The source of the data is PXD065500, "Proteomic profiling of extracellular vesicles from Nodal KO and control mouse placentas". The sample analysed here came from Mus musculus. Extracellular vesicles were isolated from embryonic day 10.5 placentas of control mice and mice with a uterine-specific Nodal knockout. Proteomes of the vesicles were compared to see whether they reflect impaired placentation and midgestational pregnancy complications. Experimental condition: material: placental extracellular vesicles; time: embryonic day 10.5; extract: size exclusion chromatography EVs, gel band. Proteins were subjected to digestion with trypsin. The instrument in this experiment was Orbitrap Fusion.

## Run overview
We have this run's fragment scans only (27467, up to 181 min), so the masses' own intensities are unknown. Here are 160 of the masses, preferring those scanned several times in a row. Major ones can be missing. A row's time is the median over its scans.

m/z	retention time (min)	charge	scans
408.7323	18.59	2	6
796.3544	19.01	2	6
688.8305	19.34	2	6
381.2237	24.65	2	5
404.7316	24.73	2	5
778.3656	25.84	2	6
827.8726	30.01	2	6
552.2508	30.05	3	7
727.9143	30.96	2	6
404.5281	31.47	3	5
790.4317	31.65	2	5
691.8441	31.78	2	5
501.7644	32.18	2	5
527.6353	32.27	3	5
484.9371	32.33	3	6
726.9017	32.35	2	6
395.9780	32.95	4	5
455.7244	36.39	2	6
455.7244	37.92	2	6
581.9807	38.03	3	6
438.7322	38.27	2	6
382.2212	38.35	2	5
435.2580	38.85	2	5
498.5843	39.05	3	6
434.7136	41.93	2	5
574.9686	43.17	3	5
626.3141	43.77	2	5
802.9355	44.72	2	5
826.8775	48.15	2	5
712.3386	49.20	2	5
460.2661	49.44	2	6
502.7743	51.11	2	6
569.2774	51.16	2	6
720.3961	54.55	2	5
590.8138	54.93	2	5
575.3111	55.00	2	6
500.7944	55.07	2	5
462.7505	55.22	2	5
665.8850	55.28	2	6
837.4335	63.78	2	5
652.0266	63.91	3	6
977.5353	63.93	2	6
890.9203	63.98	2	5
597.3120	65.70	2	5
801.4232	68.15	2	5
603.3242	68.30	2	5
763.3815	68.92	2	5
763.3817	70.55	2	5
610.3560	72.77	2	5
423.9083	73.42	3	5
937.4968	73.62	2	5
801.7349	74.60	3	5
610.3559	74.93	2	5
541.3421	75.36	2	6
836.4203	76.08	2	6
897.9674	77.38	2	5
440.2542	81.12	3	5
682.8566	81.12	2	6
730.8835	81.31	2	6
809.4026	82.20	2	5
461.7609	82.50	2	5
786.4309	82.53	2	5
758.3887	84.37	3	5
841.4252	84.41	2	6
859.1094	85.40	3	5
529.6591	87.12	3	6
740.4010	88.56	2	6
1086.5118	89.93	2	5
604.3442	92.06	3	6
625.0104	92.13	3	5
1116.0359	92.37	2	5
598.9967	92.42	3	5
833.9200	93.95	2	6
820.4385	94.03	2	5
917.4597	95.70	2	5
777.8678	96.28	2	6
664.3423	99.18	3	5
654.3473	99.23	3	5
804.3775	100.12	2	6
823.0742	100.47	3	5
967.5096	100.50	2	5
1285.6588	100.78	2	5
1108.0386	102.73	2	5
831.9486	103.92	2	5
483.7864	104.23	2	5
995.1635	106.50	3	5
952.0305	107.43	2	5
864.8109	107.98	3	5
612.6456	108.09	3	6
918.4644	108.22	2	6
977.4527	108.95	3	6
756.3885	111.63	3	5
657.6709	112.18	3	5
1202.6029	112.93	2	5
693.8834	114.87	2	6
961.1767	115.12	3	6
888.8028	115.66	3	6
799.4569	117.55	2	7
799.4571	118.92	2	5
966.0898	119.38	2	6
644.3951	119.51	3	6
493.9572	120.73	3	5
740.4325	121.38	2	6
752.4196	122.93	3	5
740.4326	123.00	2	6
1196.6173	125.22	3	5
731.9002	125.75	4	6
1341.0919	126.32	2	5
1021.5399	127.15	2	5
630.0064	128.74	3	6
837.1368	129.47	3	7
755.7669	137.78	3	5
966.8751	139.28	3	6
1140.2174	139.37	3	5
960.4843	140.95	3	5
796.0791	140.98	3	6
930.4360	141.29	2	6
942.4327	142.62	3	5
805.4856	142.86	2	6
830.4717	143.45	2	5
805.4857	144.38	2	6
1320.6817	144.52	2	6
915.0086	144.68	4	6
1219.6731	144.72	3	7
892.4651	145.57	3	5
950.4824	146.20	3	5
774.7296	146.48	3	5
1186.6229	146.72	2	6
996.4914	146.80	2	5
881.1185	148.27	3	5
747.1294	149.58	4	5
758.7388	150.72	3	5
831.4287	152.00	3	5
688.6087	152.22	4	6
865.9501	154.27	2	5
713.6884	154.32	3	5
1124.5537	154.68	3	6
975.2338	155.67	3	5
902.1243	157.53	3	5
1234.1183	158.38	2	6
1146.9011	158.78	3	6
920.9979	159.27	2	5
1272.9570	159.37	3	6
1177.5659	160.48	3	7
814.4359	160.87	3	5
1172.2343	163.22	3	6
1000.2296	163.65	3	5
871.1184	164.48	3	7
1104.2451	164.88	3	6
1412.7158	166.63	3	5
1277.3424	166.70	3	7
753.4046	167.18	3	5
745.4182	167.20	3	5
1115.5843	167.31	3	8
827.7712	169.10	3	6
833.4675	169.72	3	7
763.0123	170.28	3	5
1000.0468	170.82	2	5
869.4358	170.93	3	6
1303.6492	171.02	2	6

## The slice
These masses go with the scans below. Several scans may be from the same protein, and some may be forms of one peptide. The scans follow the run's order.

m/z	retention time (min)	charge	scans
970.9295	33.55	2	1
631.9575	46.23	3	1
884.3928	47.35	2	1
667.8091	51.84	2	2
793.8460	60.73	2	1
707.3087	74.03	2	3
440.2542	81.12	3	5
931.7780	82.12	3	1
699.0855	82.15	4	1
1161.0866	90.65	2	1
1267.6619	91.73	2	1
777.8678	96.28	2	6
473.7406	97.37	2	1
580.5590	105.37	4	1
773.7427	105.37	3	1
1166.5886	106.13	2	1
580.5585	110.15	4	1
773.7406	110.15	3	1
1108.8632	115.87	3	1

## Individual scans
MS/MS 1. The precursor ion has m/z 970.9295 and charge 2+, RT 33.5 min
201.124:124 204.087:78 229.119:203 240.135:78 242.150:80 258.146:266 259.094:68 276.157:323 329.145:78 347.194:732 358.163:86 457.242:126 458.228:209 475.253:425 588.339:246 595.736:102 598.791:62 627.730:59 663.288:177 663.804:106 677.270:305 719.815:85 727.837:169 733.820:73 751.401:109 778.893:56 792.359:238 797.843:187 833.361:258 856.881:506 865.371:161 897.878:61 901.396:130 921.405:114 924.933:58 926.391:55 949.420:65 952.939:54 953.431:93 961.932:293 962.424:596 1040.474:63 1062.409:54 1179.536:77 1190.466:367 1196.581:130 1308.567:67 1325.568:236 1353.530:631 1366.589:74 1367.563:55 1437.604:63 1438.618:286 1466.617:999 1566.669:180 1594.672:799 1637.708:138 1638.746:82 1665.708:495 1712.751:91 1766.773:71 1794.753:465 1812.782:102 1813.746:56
Putative IDs:
- VEEEEERC[+58.0055]QYLQAEK (prob. 90%)
Labelled peaks:
276.157 y2
347.194 y3
475.253 y4
588.339 y5
751.401 y6
1040.474 y8
1196.581 y9
598.791 y9^2+
727.837 y11^2+
792.359 y12^2+
1712.751 y13
856.881 y13^2+
921.405 y14^2+
229.119 b2
358.163 b3
901.396 b7
1062.409 b8
1190.466 b9
595.736 b9^2+
1353.530 b10
677.270 b10^2+
1466.617 b11
733.820 b11^2+
1594.672 b12
797.843 b12^2+
1665.708 b13
833.361 b13^2+
1794.753 b14
897.878 b14^2+
258.146 y2-H2O
457.242 y4-H2O
458.228 y4-NH3
1566.669 y12-NH3
201.124 a2
1438.618 a11
1637.708 a13
1766.773 a14
961.932 parent-H2O^2+
962.424 parent-NH3^2+
242.150 int LQ
259.094 int EE
329.145 int QAE

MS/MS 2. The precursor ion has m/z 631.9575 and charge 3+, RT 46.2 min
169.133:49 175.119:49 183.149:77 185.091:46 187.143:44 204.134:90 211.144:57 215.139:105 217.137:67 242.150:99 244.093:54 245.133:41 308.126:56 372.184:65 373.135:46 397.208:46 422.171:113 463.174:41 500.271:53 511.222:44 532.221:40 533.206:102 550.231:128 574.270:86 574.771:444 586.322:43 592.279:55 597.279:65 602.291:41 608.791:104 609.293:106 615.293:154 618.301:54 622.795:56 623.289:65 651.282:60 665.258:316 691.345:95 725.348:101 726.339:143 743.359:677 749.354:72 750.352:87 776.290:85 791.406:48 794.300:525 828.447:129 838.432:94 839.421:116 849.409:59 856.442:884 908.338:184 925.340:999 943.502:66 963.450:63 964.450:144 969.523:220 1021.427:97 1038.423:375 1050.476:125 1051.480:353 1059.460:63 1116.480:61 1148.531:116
Putative IDs:
- KLEEDQIIMEDQNC[+58.0055]K (prob. 90%)
Labelled peaks:
308.126 y2
422.171 y3
550.231 y4
665.258 y5
794.300 y6
925.340 y7
463.174 y7^2+
1038.423 y8
500.271 b4
615.293 b5
743.359 b6
372.184 b6^2+
856.442 b7
969.523 b8
532.221 y4-H2O
533.206 y4-NH3
776.290 y6-H2O
725.348 b6-H2O
726.339 b6-NH3
838.432 b7-H2O
839.421 b7-NH3
828.447 a7
217.137 int IM-CO
242.150 int QI
244.093 int DQ
245.133 int IM
373.135 int EDQ

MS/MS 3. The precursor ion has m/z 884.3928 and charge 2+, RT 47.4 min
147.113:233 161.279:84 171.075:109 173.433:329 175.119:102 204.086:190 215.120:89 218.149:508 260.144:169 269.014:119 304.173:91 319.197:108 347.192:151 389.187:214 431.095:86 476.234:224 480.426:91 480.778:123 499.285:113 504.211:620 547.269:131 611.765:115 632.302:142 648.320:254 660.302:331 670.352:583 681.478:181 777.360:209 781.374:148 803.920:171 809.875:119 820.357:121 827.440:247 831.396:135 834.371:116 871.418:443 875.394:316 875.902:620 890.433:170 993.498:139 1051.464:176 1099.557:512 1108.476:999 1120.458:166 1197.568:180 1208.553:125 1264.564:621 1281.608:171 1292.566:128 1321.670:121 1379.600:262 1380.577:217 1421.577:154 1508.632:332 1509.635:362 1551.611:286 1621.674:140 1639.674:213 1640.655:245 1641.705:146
Putative IDs:
- KMEDGVGC[+58.0055]LETAEEAK (prob. 90%)
Labelled peaks:
147.113 y1
218.149 y2
347.192 y3
476.234 y4
547.269 y5
648.320 y6
777.360 y7
890.433 y8
1051.464 y9
1108.476 y10
1264.564 y12
1379.600 y13
1508.632 y14
1639.674 y15
820.357 y15^2+
260.144 b2
389.187 b3
504.211 b4
660.302 b6
1120.458 b10
1292.566 b12
1421.577 b13
1621.674 b15
632.302 a6
875.394 parent-H2O^2+
875.902 parent-H2O^2+ M+1
1509.635 y14 M+1
1640.655 y15 M+1

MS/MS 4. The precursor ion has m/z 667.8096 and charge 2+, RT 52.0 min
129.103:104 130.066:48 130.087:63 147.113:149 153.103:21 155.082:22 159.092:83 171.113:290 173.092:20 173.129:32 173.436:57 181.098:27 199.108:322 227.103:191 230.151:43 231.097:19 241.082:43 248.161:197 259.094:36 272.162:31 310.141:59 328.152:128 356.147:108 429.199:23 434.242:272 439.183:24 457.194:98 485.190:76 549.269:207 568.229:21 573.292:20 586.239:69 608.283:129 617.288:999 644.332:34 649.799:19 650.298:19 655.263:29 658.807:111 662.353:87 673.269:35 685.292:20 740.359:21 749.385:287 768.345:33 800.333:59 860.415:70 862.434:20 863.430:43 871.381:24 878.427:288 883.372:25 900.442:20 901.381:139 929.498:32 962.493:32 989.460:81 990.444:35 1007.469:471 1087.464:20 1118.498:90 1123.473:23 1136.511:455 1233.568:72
Putative IDs:
- TPEEESIDWTK (prob. 99%)
Labelled peaks:
147.113 y1
248.161 y2
434.242 y3
549.269 y4
662.353 y5
749.385 y6
878.427 y7
1007.469 y8
1136.511 y9
1233.568 y10
617.288 y10^2+
199.108 b2
328.152 b3
457.194 b4
586.239 b5
673.269 b6
901.381 b8
1087.464 b9
129.103 y1-H2O
130.087 y1-NH3
230.151 y2-H2O
860.415 y7-H2O
989.460 y8-H2O
990.444 y8-NH3
1118.498 y9-H2O
608.283 y10-H2O^2+
181.098 b2-H2O
310.141 b3-H2O
439.183 b4-H2O
568.229 b5-H2O
655.263 b6-H2O
768.345 b7-H2O
883.372 b8-H2O
171.113 a2
429.199 a4
658.807 parent-H2O^2+
227.103 int PE
231.097 int EE-CO
241.082 int EE-H2O
259.094 int EE
356.147 int PEE
485.190 int PEEE
159.092 immonium W

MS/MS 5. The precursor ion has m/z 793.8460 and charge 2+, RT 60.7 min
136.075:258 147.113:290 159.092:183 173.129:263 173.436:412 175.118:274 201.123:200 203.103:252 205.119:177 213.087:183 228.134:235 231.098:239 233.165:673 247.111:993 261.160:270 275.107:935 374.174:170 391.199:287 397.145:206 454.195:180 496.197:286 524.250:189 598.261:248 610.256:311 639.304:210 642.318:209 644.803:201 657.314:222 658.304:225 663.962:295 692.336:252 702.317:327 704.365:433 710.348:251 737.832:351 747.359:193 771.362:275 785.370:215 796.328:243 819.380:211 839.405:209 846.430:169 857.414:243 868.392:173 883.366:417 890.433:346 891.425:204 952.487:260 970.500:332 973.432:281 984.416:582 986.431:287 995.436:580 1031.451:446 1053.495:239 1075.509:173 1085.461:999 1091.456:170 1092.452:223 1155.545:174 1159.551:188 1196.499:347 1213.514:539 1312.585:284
Putative IDs:
- C[+58.0055]IVQTTSWSQC[+58.0055]SK (prob. 90%)
Labelled peaks:
147.113 y1
610.256 y5
796.328 y6
883.366 y7
984.416 y8
1085.461 y9
1213.514 y10
1312.585 y11
275.107 b2
374.174 b3
1196.499 y10-NH3
598.261 y10-H2O^2+
247.111 a2
159.092 immonium W

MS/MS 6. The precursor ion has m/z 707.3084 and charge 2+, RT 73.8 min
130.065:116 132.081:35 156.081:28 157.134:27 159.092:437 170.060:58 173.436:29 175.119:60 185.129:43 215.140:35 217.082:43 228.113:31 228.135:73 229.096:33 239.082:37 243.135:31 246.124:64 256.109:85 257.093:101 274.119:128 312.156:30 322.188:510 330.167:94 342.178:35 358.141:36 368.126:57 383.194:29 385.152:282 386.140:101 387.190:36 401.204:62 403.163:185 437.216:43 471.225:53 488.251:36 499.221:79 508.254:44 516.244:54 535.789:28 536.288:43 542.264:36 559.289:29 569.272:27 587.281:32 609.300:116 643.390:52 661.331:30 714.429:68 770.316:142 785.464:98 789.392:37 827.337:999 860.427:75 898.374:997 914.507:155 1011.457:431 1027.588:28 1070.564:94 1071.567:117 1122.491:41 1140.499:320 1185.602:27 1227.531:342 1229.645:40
Putative IDs:
- WSELAGC[+58.0055]TADFR (prob. 90%)
Labelled peaks:
175.119 y1
322.188 y2
437.216 y3
508.254 y4
609.300 y5
770.316 y6
827.337 y7
898.374 y8
1011.457 y9
1140.499 y10
1227.531 y11
274.119 b2
403.163 b3
516.244 b4
587.281 b5
1122.491 y10-H2O
256.109 b2-H2O
385.152 b3-H2O
569.272 b5-H2O
246.124 a2
488.251 a4
559.289 a5
157.134 int LA-CO
185.129 int LA
215.140 int EL-CO
217.082 int SE
243.135 int EL
312.156 int SEL-H2O
330.167 int SEL
401.204 int SELA
159.092 immonium W

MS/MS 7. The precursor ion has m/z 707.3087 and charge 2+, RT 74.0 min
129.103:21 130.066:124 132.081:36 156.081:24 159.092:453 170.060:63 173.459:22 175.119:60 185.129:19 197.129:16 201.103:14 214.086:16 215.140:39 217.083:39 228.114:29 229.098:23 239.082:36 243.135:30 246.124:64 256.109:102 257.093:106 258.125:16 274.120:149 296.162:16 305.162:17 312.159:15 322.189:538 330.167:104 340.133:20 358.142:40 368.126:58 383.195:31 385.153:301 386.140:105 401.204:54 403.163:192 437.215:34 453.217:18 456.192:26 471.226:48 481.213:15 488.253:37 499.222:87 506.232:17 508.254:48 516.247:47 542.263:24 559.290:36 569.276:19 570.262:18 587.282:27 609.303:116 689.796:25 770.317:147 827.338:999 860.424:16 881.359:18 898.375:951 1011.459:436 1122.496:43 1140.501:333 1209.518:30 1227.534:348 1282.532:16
Same precursor as scan 6 and at about the same time. The peaks in common include scan 6's y4, y5, y6, y7, y8, y9, y10 and y11.
Putative IDs:
- WSELAGC[+58.0055]TADFR (prob. 90%)
Labelled peaks:
175.119 y1
322.189 y2
437.215 y3
508.254 y4
609.303 y5
770.317 y6
827.338 y7
898.375 y8
1011.459 y9
506.232 y9^2+
1140.501 y10
1227.534 y11
274.120 b2
403.163 b3
516.247 b4
587.282 b5
305.162 y2-NH3
1122.496 y10-H2O
1209.518 y11-H2O
256.109 b2-H2O
385.153 b3-H2O
569.276 b5-H2O
246.124 a2
488.253 a4
559.290 a5
185.129 int LA
215.140 int EL-CO
217.083 int SE
243.135 int EL
312.159 int SEL-H2O
330.167 int SEL
401.204 int SELA
159.092 immonium W

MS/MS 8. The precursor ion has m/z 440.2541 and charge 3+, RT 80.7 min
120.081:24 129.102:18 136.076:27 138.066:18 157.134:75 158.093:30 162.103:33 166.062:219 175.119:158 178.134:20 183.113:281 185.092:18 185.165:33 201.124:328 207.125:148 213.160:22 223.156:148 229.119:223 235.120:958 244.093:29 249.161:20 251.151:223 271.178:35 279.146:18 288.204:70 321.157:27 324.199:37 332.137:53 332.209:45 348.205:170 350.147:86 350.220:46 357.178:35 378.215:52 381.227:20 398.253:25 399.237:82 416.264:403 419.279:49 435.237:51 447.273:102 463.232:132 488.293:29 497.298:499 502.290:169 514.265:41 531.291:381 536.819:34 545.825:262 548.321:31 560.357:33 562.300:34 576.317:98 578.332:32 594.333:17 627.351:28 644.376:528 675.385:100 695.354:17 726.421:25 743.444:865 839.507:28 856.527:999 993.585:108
Putative IDs:
- LDPHLVLDQLR (prob. 99%)
Labelled peaks:
175.119 y1
288.204 y2
416.264 y3
531.291 y4
644.376 y5
743.444 y6
856.527 y7
993.585 y8
497.298 y8^2+
545.825 y9^2+
229.119 b2
463.232 b4
576.317 b5
675.385 b6
158.093 y1-NH3
271.178 y2-NH3
398.253 y3-H2O
399.237 y3-NH3
514.265 y4-NH3
627.351 y5-NH3
726.421 y6-NH3
839.507 y7-NH3
488.293 y8-H2O^2+
536.819 y9-H2O^2+
594.333 y10-H2O^2+
201.124 a2
435.237 a4
548.321 a5
185.165 int LV-CO
207.125 int PH-CO
213.160 int LV
223.156 int HL-CO
235.120 int PH
244.093 int DQ
251.151 int HL
348.205 int PHL
350.147 int DPH
350.220 int HLV
357.178 int LDQ
447.273 int PHLV
560.357 int PHLVL

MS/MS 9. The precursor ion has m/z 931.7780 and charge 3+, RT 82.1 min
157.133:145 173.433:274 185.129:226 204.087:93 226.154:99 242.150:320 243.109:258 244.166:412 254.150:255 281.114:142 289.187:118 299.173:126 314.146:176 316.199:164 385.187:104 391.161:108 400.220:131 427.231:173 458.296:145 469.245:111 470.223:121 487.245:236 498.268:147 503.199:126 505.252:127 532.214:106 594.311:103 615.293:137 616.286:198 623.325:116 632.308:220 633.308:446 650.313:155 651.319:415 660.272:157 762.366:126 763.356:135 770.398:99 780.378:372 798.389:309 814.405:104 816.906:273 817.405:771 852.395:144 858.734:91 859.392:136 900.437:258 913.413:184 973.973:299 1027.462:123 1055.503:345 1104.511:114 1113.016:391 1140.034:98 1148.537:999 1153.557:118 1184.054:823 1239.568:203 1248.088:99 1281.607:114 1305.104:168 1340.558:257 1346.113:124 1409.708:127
Putative IDs:
- LANQAADYFGDAFKQC[+58.0055]QYKDTLPK (prob. 90%)
Labelled peaks:
244.166 y2
458.296 y4
1153.557 y9
1281.607 y10
1409.708 y11
814.405 y13^2+
900.437 y15^2+
973.973 y16^2+
1055.503 y17^2+
1113.016 y18^2+
1148.537 y19^2+
1184.054 y20^2+
1248.088 y21^2+
1305.104 y22^2+
185.129 b2
299.173 b3
427.231 b4
498.268 b5
226.154 y2-H2O
632.308 y10-H2O^2+
1104.511 y18-NH3^2+
1239.568 y21-NH3^2+
157.133 a2
243.109 int NQ
314.146 int ANQ
385.187 int ANQA
391.161 int FGDA

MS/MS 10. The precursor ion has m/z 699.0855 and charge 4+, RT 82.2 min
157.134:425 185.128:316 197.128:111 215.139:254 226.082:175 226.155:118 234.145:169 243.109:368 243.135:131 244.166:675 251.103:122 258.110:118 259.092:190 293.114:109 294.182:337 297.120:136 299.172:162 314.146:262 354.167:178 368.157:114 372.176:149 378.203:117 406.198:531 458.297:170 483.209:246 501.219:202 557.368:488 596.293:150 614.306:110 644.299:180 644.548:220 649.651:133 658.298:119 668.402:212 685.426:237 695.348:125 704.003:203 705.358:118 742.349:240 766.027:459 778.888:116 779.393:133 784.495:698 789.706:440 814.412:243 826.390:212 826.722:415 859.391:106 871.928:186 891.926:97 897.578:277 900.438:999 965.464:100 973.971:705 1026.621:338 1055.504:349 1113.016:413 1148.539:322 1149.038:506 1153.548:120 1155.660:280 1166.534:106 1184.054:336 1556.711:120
Same neutral mass as scan 9, at another charge and at about the same time. The peaks in common include scan 9's y9, y13^2+, y15^2+, y16^2+, y17^2+, y18^2+, y19^2+ and y20^2+.
Putative IDs:
- LANQAADYFGDAFKQC[+58.0055]QYKDTLPK (prob. 90%)
Labelled peaks:
244.166 y2
458.297 y4
1153.548 y9
705.358 y11^2+
778.888 y12^2+
814.412 y13^2+
871.928 y14^2+
900.438 y15^2+
973.971 y16^2+
649.651 y16^3+
1055.504 y17^2+
704.003 y17^3+
1113.016 y18^2+
742.349 y18^3+
1148.539 y19^2+
766.027 y19^3+
1184.054 y20^2+
789.706 y20^3+
185.128 b2
299.172 b3
226.155 y2-H2O
891.926 y15-NH3^2+
157.134 a2
197.128 int TL-H2O
215.139 int TL
243.109 int NQ
258.110 int AAD
314.146 int ANQ
368.157 int YFG
779.393 y12^2+ M+1
1149.038 y19^2+ M+1

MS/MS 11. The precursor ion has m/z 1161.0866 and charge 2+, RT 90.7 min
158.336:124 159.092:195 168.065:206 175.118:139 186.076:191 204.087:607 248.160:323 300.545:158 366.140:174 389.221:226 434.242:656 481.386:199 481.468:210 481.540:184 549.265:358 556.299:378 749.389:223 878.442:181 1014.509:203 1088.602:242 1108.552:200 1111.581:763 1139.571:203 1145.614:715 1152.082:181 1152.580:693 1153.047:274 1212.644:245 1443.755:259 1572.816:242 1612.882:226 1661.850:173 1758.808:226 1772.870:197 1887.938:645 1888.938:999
Compared with scan 4, this peptide measures about 986.55 Da heavier. Shared peaks include that scan's y2, y3, y4, y6 and y7. Shifted by that mass: that scan's b4 to 1443.755 (b12 here), b5 to 1572.816 (b13 here), b8 to 1887.938 (b16 here).
Putative IDs:
- LFQLTVERTPEEESIDWTK (prob. 90%)
Labelled peaks:
248.160 y2
434.242 y3
549.265 y4
749.389 y6
878.442 y7
389.221 b3
1088.602 b9
1443.755 b12
1572.816 b13
1772.870 b15
1887.938 b16
1152.082 parent-H2O^2+
1152.580 parent-NH3^2+
159.092 immonium W
1888.938 b16 M+1

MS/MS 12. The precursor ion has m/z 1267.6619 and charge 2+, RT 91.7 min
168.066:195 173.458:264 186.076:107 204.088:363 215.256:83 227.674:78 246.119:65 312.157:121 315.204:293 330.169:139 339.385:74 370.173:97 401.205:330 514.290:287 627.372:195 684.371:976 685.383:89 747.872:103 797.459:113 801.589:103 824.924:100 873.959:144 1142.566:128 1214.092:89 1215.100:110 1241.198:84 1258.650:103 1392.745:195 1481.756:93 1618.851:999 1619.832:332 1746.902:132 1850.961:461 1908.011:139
Putative IDs:
- DTIALLC[+58.0055]KPEPELNAAIPSANPAK (prob. 90%)
Labelled peaks:
315.204 y3
684.371 y7
797.459 y8
1392.745 y14
1618.851 y16
873.959 y17^2+
330.169 b3
401.205 b4
514.290 b5
627.372 b6
1142.566 b10
1481.756 b13
1850.961 b17
312.157 b3-H2O
824.924 b15-H2O^2+
1258.650 parent-H2O^2+
370.173 int PSAN
685.383 y7 M+1
1619.832 y16 M+1

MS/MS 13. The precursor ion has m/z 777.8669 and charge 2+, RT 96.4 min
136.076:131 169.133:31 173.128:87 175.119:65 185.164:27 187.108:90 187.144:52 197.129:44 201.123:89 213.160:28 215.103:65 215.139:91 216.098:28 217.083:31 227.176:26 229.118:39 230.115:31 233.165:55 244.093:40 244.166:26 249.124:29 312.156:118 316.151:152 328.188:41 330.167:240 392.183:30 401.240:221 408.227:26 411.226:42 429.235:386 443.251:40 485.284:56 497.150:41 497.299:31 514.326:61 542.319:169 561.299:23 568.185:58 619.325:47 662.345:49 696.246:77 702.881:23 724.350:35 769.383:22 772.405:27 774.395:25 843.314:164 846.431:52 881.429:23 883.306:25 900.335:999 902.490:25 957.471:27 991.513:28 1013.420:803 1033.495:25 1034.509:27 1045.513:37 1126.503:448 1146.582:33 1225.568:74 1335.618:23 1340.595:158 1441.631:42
Putative IDs:
- ITDVIIGFQAC[+58.0055]C[+58.0055]R (prob. 90%)
Labelled peaks:
175.119 y1
497.150 y3
568.185 y4
696.246 y5
843.314 y6
900.335 y7
1013.420 y8
1126.503 y9
1225.568 y10
1340.595 y11
215.139 b2
330.167 b3
429.235 b4
542.319 b5
883.306 y7-NH3
197.129 b2-H2O
312.156 b3-H2O
411.226 b4-H2O
187.144 a2
401.240 a4
514.326 a5
185.164 int VI-CO
187.108 int DV-CO
213.160 int VI
215.103 int DV
217.083 int TD
227.176 int II
316.151 int TDV
328.188 int DVI

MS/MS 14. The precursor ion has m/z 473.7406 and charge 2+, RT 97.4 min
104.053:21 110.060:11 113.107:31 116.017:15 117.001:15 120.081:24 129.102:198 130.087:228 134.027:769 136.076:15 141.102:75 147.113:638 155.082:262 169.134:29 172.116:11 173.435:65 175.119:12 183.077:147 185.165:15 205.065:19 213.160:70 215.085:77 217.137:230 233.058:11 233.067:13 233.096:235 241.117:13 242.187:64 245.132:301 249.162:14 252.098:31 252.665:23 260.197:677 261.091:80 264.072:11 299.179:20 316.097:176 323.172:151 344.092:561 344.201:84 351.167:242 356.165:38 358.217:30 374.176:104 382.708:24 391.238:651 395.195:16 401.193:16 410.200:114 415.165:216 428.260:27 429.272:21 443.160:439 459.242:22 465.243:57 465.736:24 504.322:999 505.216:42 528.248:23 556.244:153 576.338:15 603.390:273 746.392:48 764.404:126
Putative IDs:
- [-17.0265]-QAC[+58.0055]VLMIK (prob. 90%)
Labelled peaks:
147.113 y1
260.197 y2
391.238 y3
504.322 y4
252.665 y4^2+
603.390 y5
764.404 y6
382.708 y6^2+
183.077 b2
344.092 b3
443.160 b4
556.244 b5
129.102 y1-H2O
130.087 y1-NH3
242.187 y2-H2O
155.082 a2
316.097 a3
415.165 a4
528.248 a5
185.165 int VL-CO
205.065 int AC[+58.0055]-CO
213.160 int VL
217.137 int LM-CO
233.058 int AC[+58.0055]
233.096 int C[+58.0055]V-CO
245.132 int LM
261.091 int C[+58.0055]V
344.201 int VLM
358.217 int LMI
374.176 int C[+58.0055]VL
505.216 int C[+58.0055]VLM
104.053 immonium M

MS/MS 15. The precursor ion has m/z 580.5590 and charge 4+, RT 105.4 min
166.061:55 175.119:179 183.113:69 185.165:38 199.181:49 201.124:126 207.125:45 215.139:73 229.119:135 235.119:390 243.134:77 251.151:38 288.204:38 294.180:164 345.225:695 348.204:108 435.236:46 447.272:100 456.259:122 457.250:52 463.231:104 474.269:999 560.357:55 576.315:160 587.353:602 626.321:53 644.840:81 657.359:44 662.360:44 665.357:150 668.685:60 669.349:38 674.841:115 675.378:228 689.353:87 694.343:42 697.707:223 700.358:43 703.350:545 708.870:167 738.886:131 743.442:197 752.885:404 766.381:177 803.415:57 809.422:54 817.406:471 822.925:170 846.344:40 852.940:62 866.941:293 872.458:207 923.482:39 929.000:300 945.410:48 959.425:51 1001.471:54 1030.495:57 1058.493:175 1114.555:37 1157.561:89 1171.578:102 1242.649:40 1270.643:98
Against scan 8, the neutral mass is about 1000.47 Da heavier. Shared peaks include scan 8's b2, b4, b5, b6, y1 and y2.
Putative IDs:
- LDPHLVLDQLRC[+58.0055]N[+0.9840]GVLEGIR (prob. 85%)
Labelled peaks:
175.119 y1
288.204 y2
345.225 y3
474.269 y4
587.353 y5
294.180 y5^2+
743.442 y7
644.840 y11^2+
708.870 y12^2+
766.381 y13^2+
822.925 y14^2+
872.458 y15^2+
929.000 y16^2+
665.357 y17^3+
697.707 y18^3+
229.119 b2
463.231 b4
576.315 b5
675.378 b6
817.406 b14^2+
866.941 b15^2+
923.482 b16^2+
456.259 y4-H2O
1001.471 y9-H2O
700.358 y12-NH3^2+
201.124 a2
435.236 a4
207.125 int PH-CO
215.139 int LE-CO
235.119 int PH
243.134 int LE
251.151 int HL
348.204 int PHL
447.272 int PHLV
560.357 int PHLVL

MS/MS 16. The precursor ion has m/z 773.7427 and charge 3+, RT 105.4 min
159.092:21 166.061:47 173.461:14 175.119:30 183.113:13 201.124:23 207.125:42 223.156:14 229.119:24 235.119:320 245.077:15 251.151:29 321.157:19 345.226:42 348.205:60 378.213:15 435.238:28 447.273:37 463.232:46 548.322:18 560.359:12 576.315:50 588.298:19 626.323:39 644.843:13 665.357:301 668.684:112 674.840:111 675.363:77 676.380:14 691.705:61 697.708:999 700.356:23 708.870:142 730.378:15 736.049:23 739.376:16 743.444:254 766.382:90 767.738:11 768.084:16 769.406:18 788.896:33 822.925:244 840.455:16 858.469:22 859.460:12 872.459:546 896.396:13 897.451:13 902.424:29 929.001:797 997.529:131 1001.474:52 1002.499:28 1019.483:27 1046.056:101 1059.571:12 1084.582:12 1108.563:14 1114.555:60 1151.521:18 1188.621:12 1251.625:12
The same neutral mass as scan 15, at another charge and at about the same time. Shared peaks include scan 15's y11^2+, y12^2+, y13^2+, y14^2+, y15^2+, y16^2+, y17^3+ and y18^3+.
Putative IDs:
- LDPHLVLDQLRC[+58.0055]N[+0.9840]GVLEGIR (prob. 90%)
Labelled peaks:
175.119 y1
345.226 y3
743.444 y7
858.469 y8
1019.483 y9
588.298 y10^2+
644.843 y11^2+
708.870 y12^2+
766.382 y13^2+
822.925 y14^2+
872.459 y15^2+
929.001 y16^2+
997.529 y17^2+
665.357 y17^3+
1046.056 y18^2+
697.708 y18^3+
736.049 y19^3+
229.119 b2
463.232 b4
576.315 b5
788.896 b13^2+
840.455 y8-H2O
1001.474 y9-H2O
700.356 y12-NH3^2+
201.124 a2
435.238 a4
548.322 a5
767.738 parent-H2O^3+
207.125 int PH-CO
223.156 int HL-CO
235.119 int PH
251.151 int HL
348.205 int PHL
447.273 int PHLV
560.359 int PHLVL
768.084 parent-H2O^3+ M+1
859.460 y8 M+1

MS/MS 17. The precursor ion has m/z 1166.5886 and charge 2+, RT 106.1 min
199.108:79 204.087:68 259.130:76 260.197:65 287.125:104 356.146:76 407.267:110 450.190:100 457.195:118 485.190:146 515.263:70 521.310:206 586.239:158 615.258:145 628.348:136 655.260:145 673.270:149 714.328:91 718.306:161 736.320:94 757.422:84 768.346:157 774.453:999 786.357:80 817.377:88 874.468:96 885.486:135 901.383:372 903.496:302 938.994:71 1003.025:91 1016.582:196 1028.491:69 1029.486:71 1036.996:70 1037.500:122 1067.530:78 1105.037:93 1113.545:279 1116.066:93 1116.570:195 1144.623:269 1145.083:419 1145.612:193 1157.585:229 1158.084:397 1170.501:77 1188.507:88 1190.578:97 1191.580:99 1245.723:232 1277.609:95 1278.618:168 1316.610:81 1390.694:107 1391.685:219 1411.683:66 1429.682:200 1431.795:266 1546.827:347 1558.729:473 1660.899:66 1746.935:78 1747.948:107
Relative to scan 4, this peptide measures about 997.56 Da heavier. Shared peaks include that scan's b2, b4, b5, b6 and b8. Shifted by that mass, divided by the ion's charge: that scan's y2 to 1245.723 (y11 here), y3 to 1431.795 (y12 here), y4 to 1546.827 (y13 here), y6 to 1746.935 (y15 here), y10^2+ to 1116.066 (y19^2+ here).
Putative IDs:
- TPEEESIDWTKIEPGVNFLK (prob. 99%)
Labelled peaks:
260.197 y2
407.267 y3
521.310 y4
774.453 y7
903.496 y8
1016.582 y9
1245.723 y11
1431.795 y12
1546.827 y13
1746.935 y15
1003.025 y17^2+
1067.530 y18^2+
1116.066 y19^2+
199.108 b2
457.195 b4
586.239 b5
673.270 b6
786.357 b7
901.383 b8
1188.507 b10
1316.610 b11
1429.682 b12
1558.729 b13
1036.996 b18^2+
757.422 y7-NH3
885.486 y8-H2O
655.260 b6-H2O
768.346 b7-H2O
1170.501 b10-H2O
1411.683 b12-H2O
1028.491 b18-NH3^2+
1157.585 parent-H2O^2+
1158.084 parent-NH3^2+
356.146 int PEE
485.190 int PEEE
515.263 int PGVNF
628.348 int PGVNFL
1037.500 b18^2+ M+1
1116.570 y19^2+ M+1
1747.948 y15 M+1

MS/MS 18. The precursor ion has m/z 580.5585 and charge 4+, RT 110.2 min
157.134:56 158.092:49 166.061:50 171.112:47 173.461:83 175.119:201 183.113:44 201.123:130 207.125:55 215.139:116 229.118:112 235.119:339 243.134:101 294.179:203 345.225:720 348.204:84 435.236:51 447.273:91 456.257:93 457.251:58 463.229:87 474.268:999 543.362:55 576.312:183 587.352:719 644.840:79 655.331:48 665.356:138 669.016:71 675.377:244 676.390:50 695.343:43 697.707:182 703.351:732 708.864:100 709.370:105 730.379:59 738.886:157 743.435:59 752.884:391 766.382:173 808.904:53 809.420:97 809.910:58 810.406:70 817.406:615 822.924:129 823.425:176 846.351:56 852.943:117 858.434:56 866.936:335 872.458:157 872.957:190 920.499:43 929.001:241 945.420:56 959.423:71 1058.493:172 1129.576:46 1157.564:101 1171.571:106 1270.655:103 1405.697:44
Same neutral mass as scan 16, in a different charge state, but 5 min later. The peaks in common include scan 16's y11^2+, y12^2+, y13^2+, y14^2+, y15^2+, y16^2+, y17^3+ and y18^3+.
Putative IDs:
- LDPHLVLDQLRC[+58.0055]N[+0.9840]GVLEGIR (prob. 90%)
Labelled peaks:
175.119 y1
345.225 y3
474.268 y4
587.352 y5
294.179 y5^2+
743.435 y7
644.840 y11^2+
708.864 y12^2+
766.382 y13^2+
822.924 y14^2+
872.458 y15^2+
929.001 y16^2+
665.356 y17^3+
697.707 y18^3+
229.118 b2
463.229 b4
576.312 b5
675.377 b6
817.406 b14^2+
866.936 b15^2+
158.092 y1-NH3
456.257 y4-H2O
1157.564 y10-H2O
1270.655 y11-H2O
201.123 a2
435.236 a4
171.112 int GI
207.125 int PH-CO
215.139 int LE-CO
235.119 int PH
243.134 int LE
348.204 int PHL
447.273 int PHLV
676.390 b6 M+1
709.370 y12^2+ M+1
823.425 y14^2+ M+1
872.957 y15^2+ M+1

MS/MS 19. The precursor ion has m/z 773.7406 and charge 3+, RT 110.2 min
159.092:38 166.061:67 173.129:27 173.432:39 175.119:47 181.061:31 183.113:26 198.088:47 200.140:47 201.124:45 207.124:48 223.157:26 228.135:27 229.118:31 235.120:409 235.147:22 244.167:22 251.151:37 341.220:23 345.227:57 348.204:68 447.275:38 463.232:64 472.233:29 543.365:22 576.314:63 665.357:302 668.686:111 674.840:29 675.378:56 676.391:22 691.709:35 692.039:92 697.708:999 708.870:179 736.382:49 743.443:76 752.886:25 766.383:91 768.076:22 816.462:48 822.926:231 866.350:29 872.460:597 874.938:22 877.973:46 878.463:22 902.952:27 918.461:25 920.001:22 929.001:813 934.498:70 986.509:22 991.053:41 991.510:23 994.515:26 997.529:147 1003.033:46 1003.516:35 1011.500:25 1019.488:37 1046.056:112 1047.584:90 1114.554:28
Same neutral mass as scan 18, in a different charge state and at about the same time. Shared peaks include scan 18's y7, y12^2+, y13^2+, y14^2+, y15^2+, y16^2+, y17^3+ and y18^3+.
Putative IDs:
- LDPHLVLDQLRC[+58.0055]N[+0.9840]GVLEGIR (prob. 90%)
Labelled peaks:
175.119 y1
345.227 y3
743.443 y7
1019.488 y9
708.870 y12^2+
766.383 y13^2+
822.926 y14^2+
872.460 y15^2+
929.001 y16^2+
997.529 y17^2+
665.357 y17^3+
1046.056 y18^2+
697.708 y18^3+
229.118 b2
463.232 b4
576.314 b5
675.378 b6
920.001 y16-H2O^2+
201.124 a2
768.076 parent-NH3^3+
207.124 int PH-CO
223.157 int HL-CO
235.120 int PH
251.151 int HL
348.204 int PHL
447.275 int PHLV
676.391 b6 M+1

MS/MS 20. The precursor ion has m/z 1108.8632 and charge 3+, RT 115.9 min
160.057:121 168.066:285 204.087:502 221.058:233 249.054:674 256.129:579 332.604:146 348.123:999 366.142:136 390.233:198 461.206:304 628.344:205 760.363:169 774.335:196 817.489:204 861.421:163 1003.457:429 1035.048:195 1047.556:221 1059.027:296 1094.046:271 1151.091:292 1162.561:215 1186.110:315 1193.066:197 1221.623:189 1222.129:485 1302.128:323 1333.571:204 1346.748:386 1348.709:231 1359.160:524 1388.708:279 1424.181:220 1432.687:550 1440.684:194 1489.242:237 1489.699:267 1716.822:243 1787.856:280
Putative IDs:
- SC[+58.0055]VLFNC[+58.0055]AALASQIAAEQNLDNDEGLKTAAK (prob. 90%)
Labelled peaks:
390.233 y4
817.489 y8
1388.708 y13
1716.822 y16
1787.856 y17
1094.046 y21^2+
1186.110 y23^2+
1221.623 y24^2+
1302.128 y25^2+
1359.160 y26^2+
1432.687 y27^2+
1489.242 y28^2+
249.054 b2
348.123 b3
461.206 b4
1424.181 y27-NH3^2+
221.058 a2
1222.129 y24^2+ M+1

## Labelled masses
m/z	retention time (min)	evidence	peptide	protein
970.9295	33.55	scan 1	VEEEEERC[+58.0055]QYLQAEK	Myh9
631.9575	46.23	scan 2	KLEEDQIIMEDQNC[+58.0055]K	Myh9
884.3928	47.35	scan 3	KMEDGVGC[+58.0055]LETAEEAK	Myh9
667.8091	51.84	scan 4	TPEEESIDWTK	Lman2
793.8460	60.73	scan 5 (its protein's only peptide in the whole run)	C[+58.0055]IVQTTSWSQC[+58.0055]SK	Ccn1 (rests on one peptide)
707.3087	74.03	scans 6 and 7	WSELAGC[+58.0055]TADFR	Lman2
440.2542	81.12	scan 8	LDPHLVLDQLR	Myh9 (or a close relative)
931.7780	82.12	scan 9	LANQAADYFGDAFKQC[+58.0055]QYKDTLPK	Pdcd6ip
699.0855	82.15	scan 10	LANQAADYFGDAFKQC[+58.0055]QYKDTLPK	Pdcd6ip
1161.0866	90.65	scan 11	LFQLTVERTPEEESIDWTK	Lman2
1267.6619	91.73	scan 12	DTIALLC[+58.0055]KPEPELNAAIPSANPAK	Pdcd6ip
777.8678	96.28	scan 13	ITDVIIGFQAC[+58.0055]C[+58.0055]R	Myh9
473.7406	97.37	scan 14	[-17.0265]-QAC[+58.0055]VLMIK	Myh9
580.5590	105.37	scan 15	LDPHLVLDQLRC[+58.0055]N[+0.9840]GVLEGIR	Myh9 (or a close relative)
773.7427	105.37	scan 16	LDPHLVLDQLRC[+58.0055]N[+0.9840]GVLEGIR	Myh9 (or a close relative)
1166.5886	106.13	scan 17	TPEEESIDWTKIEPGVNFLK	Lman2
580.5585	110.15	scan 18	LDPHLVLDQLRC[+58.0055]N[+0.9840]GVLEGIR	Myh9 (or a close relative)
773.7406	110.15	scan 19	LDPHLVLDQLRC[+58.0055]N[+0.9840]GVLEGIR	Myh9 (or a close relative)
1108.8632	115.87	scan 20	SC[+58.0055]VLFNC[+58.0055]AALASQIAAEQNLDNDEGLKTAAK	Pdcd6ip

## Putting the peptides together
- Scans 1, 2, 3, 8, 13, 14, 15, 16, 18 and 19: 7 peptides of Myosin-9 (Myh9, Q8VDD5). These scans cover residues 683-702, 738-745, 779-791, 924-938, 975-989 and 1372-1387 of its 1960 residues. 2 of the peptides could also come from a close relative.
- Scans 4, 6, 7, 11 and 17: 4 peptides of Vesicular integral-membrane protein VIP36 (Lman2, Q9DBH5). These scans cover residues 198-209 and 275-302 of its 358 residues.
- Scans 9, 10, 12 and 20: 3 peptides of Programmed cell death 6-interacting protein (Pdcd6ip, Q9WU78). These scans cover residues 121-151, 216-239 and 518-541 of its 869 residues.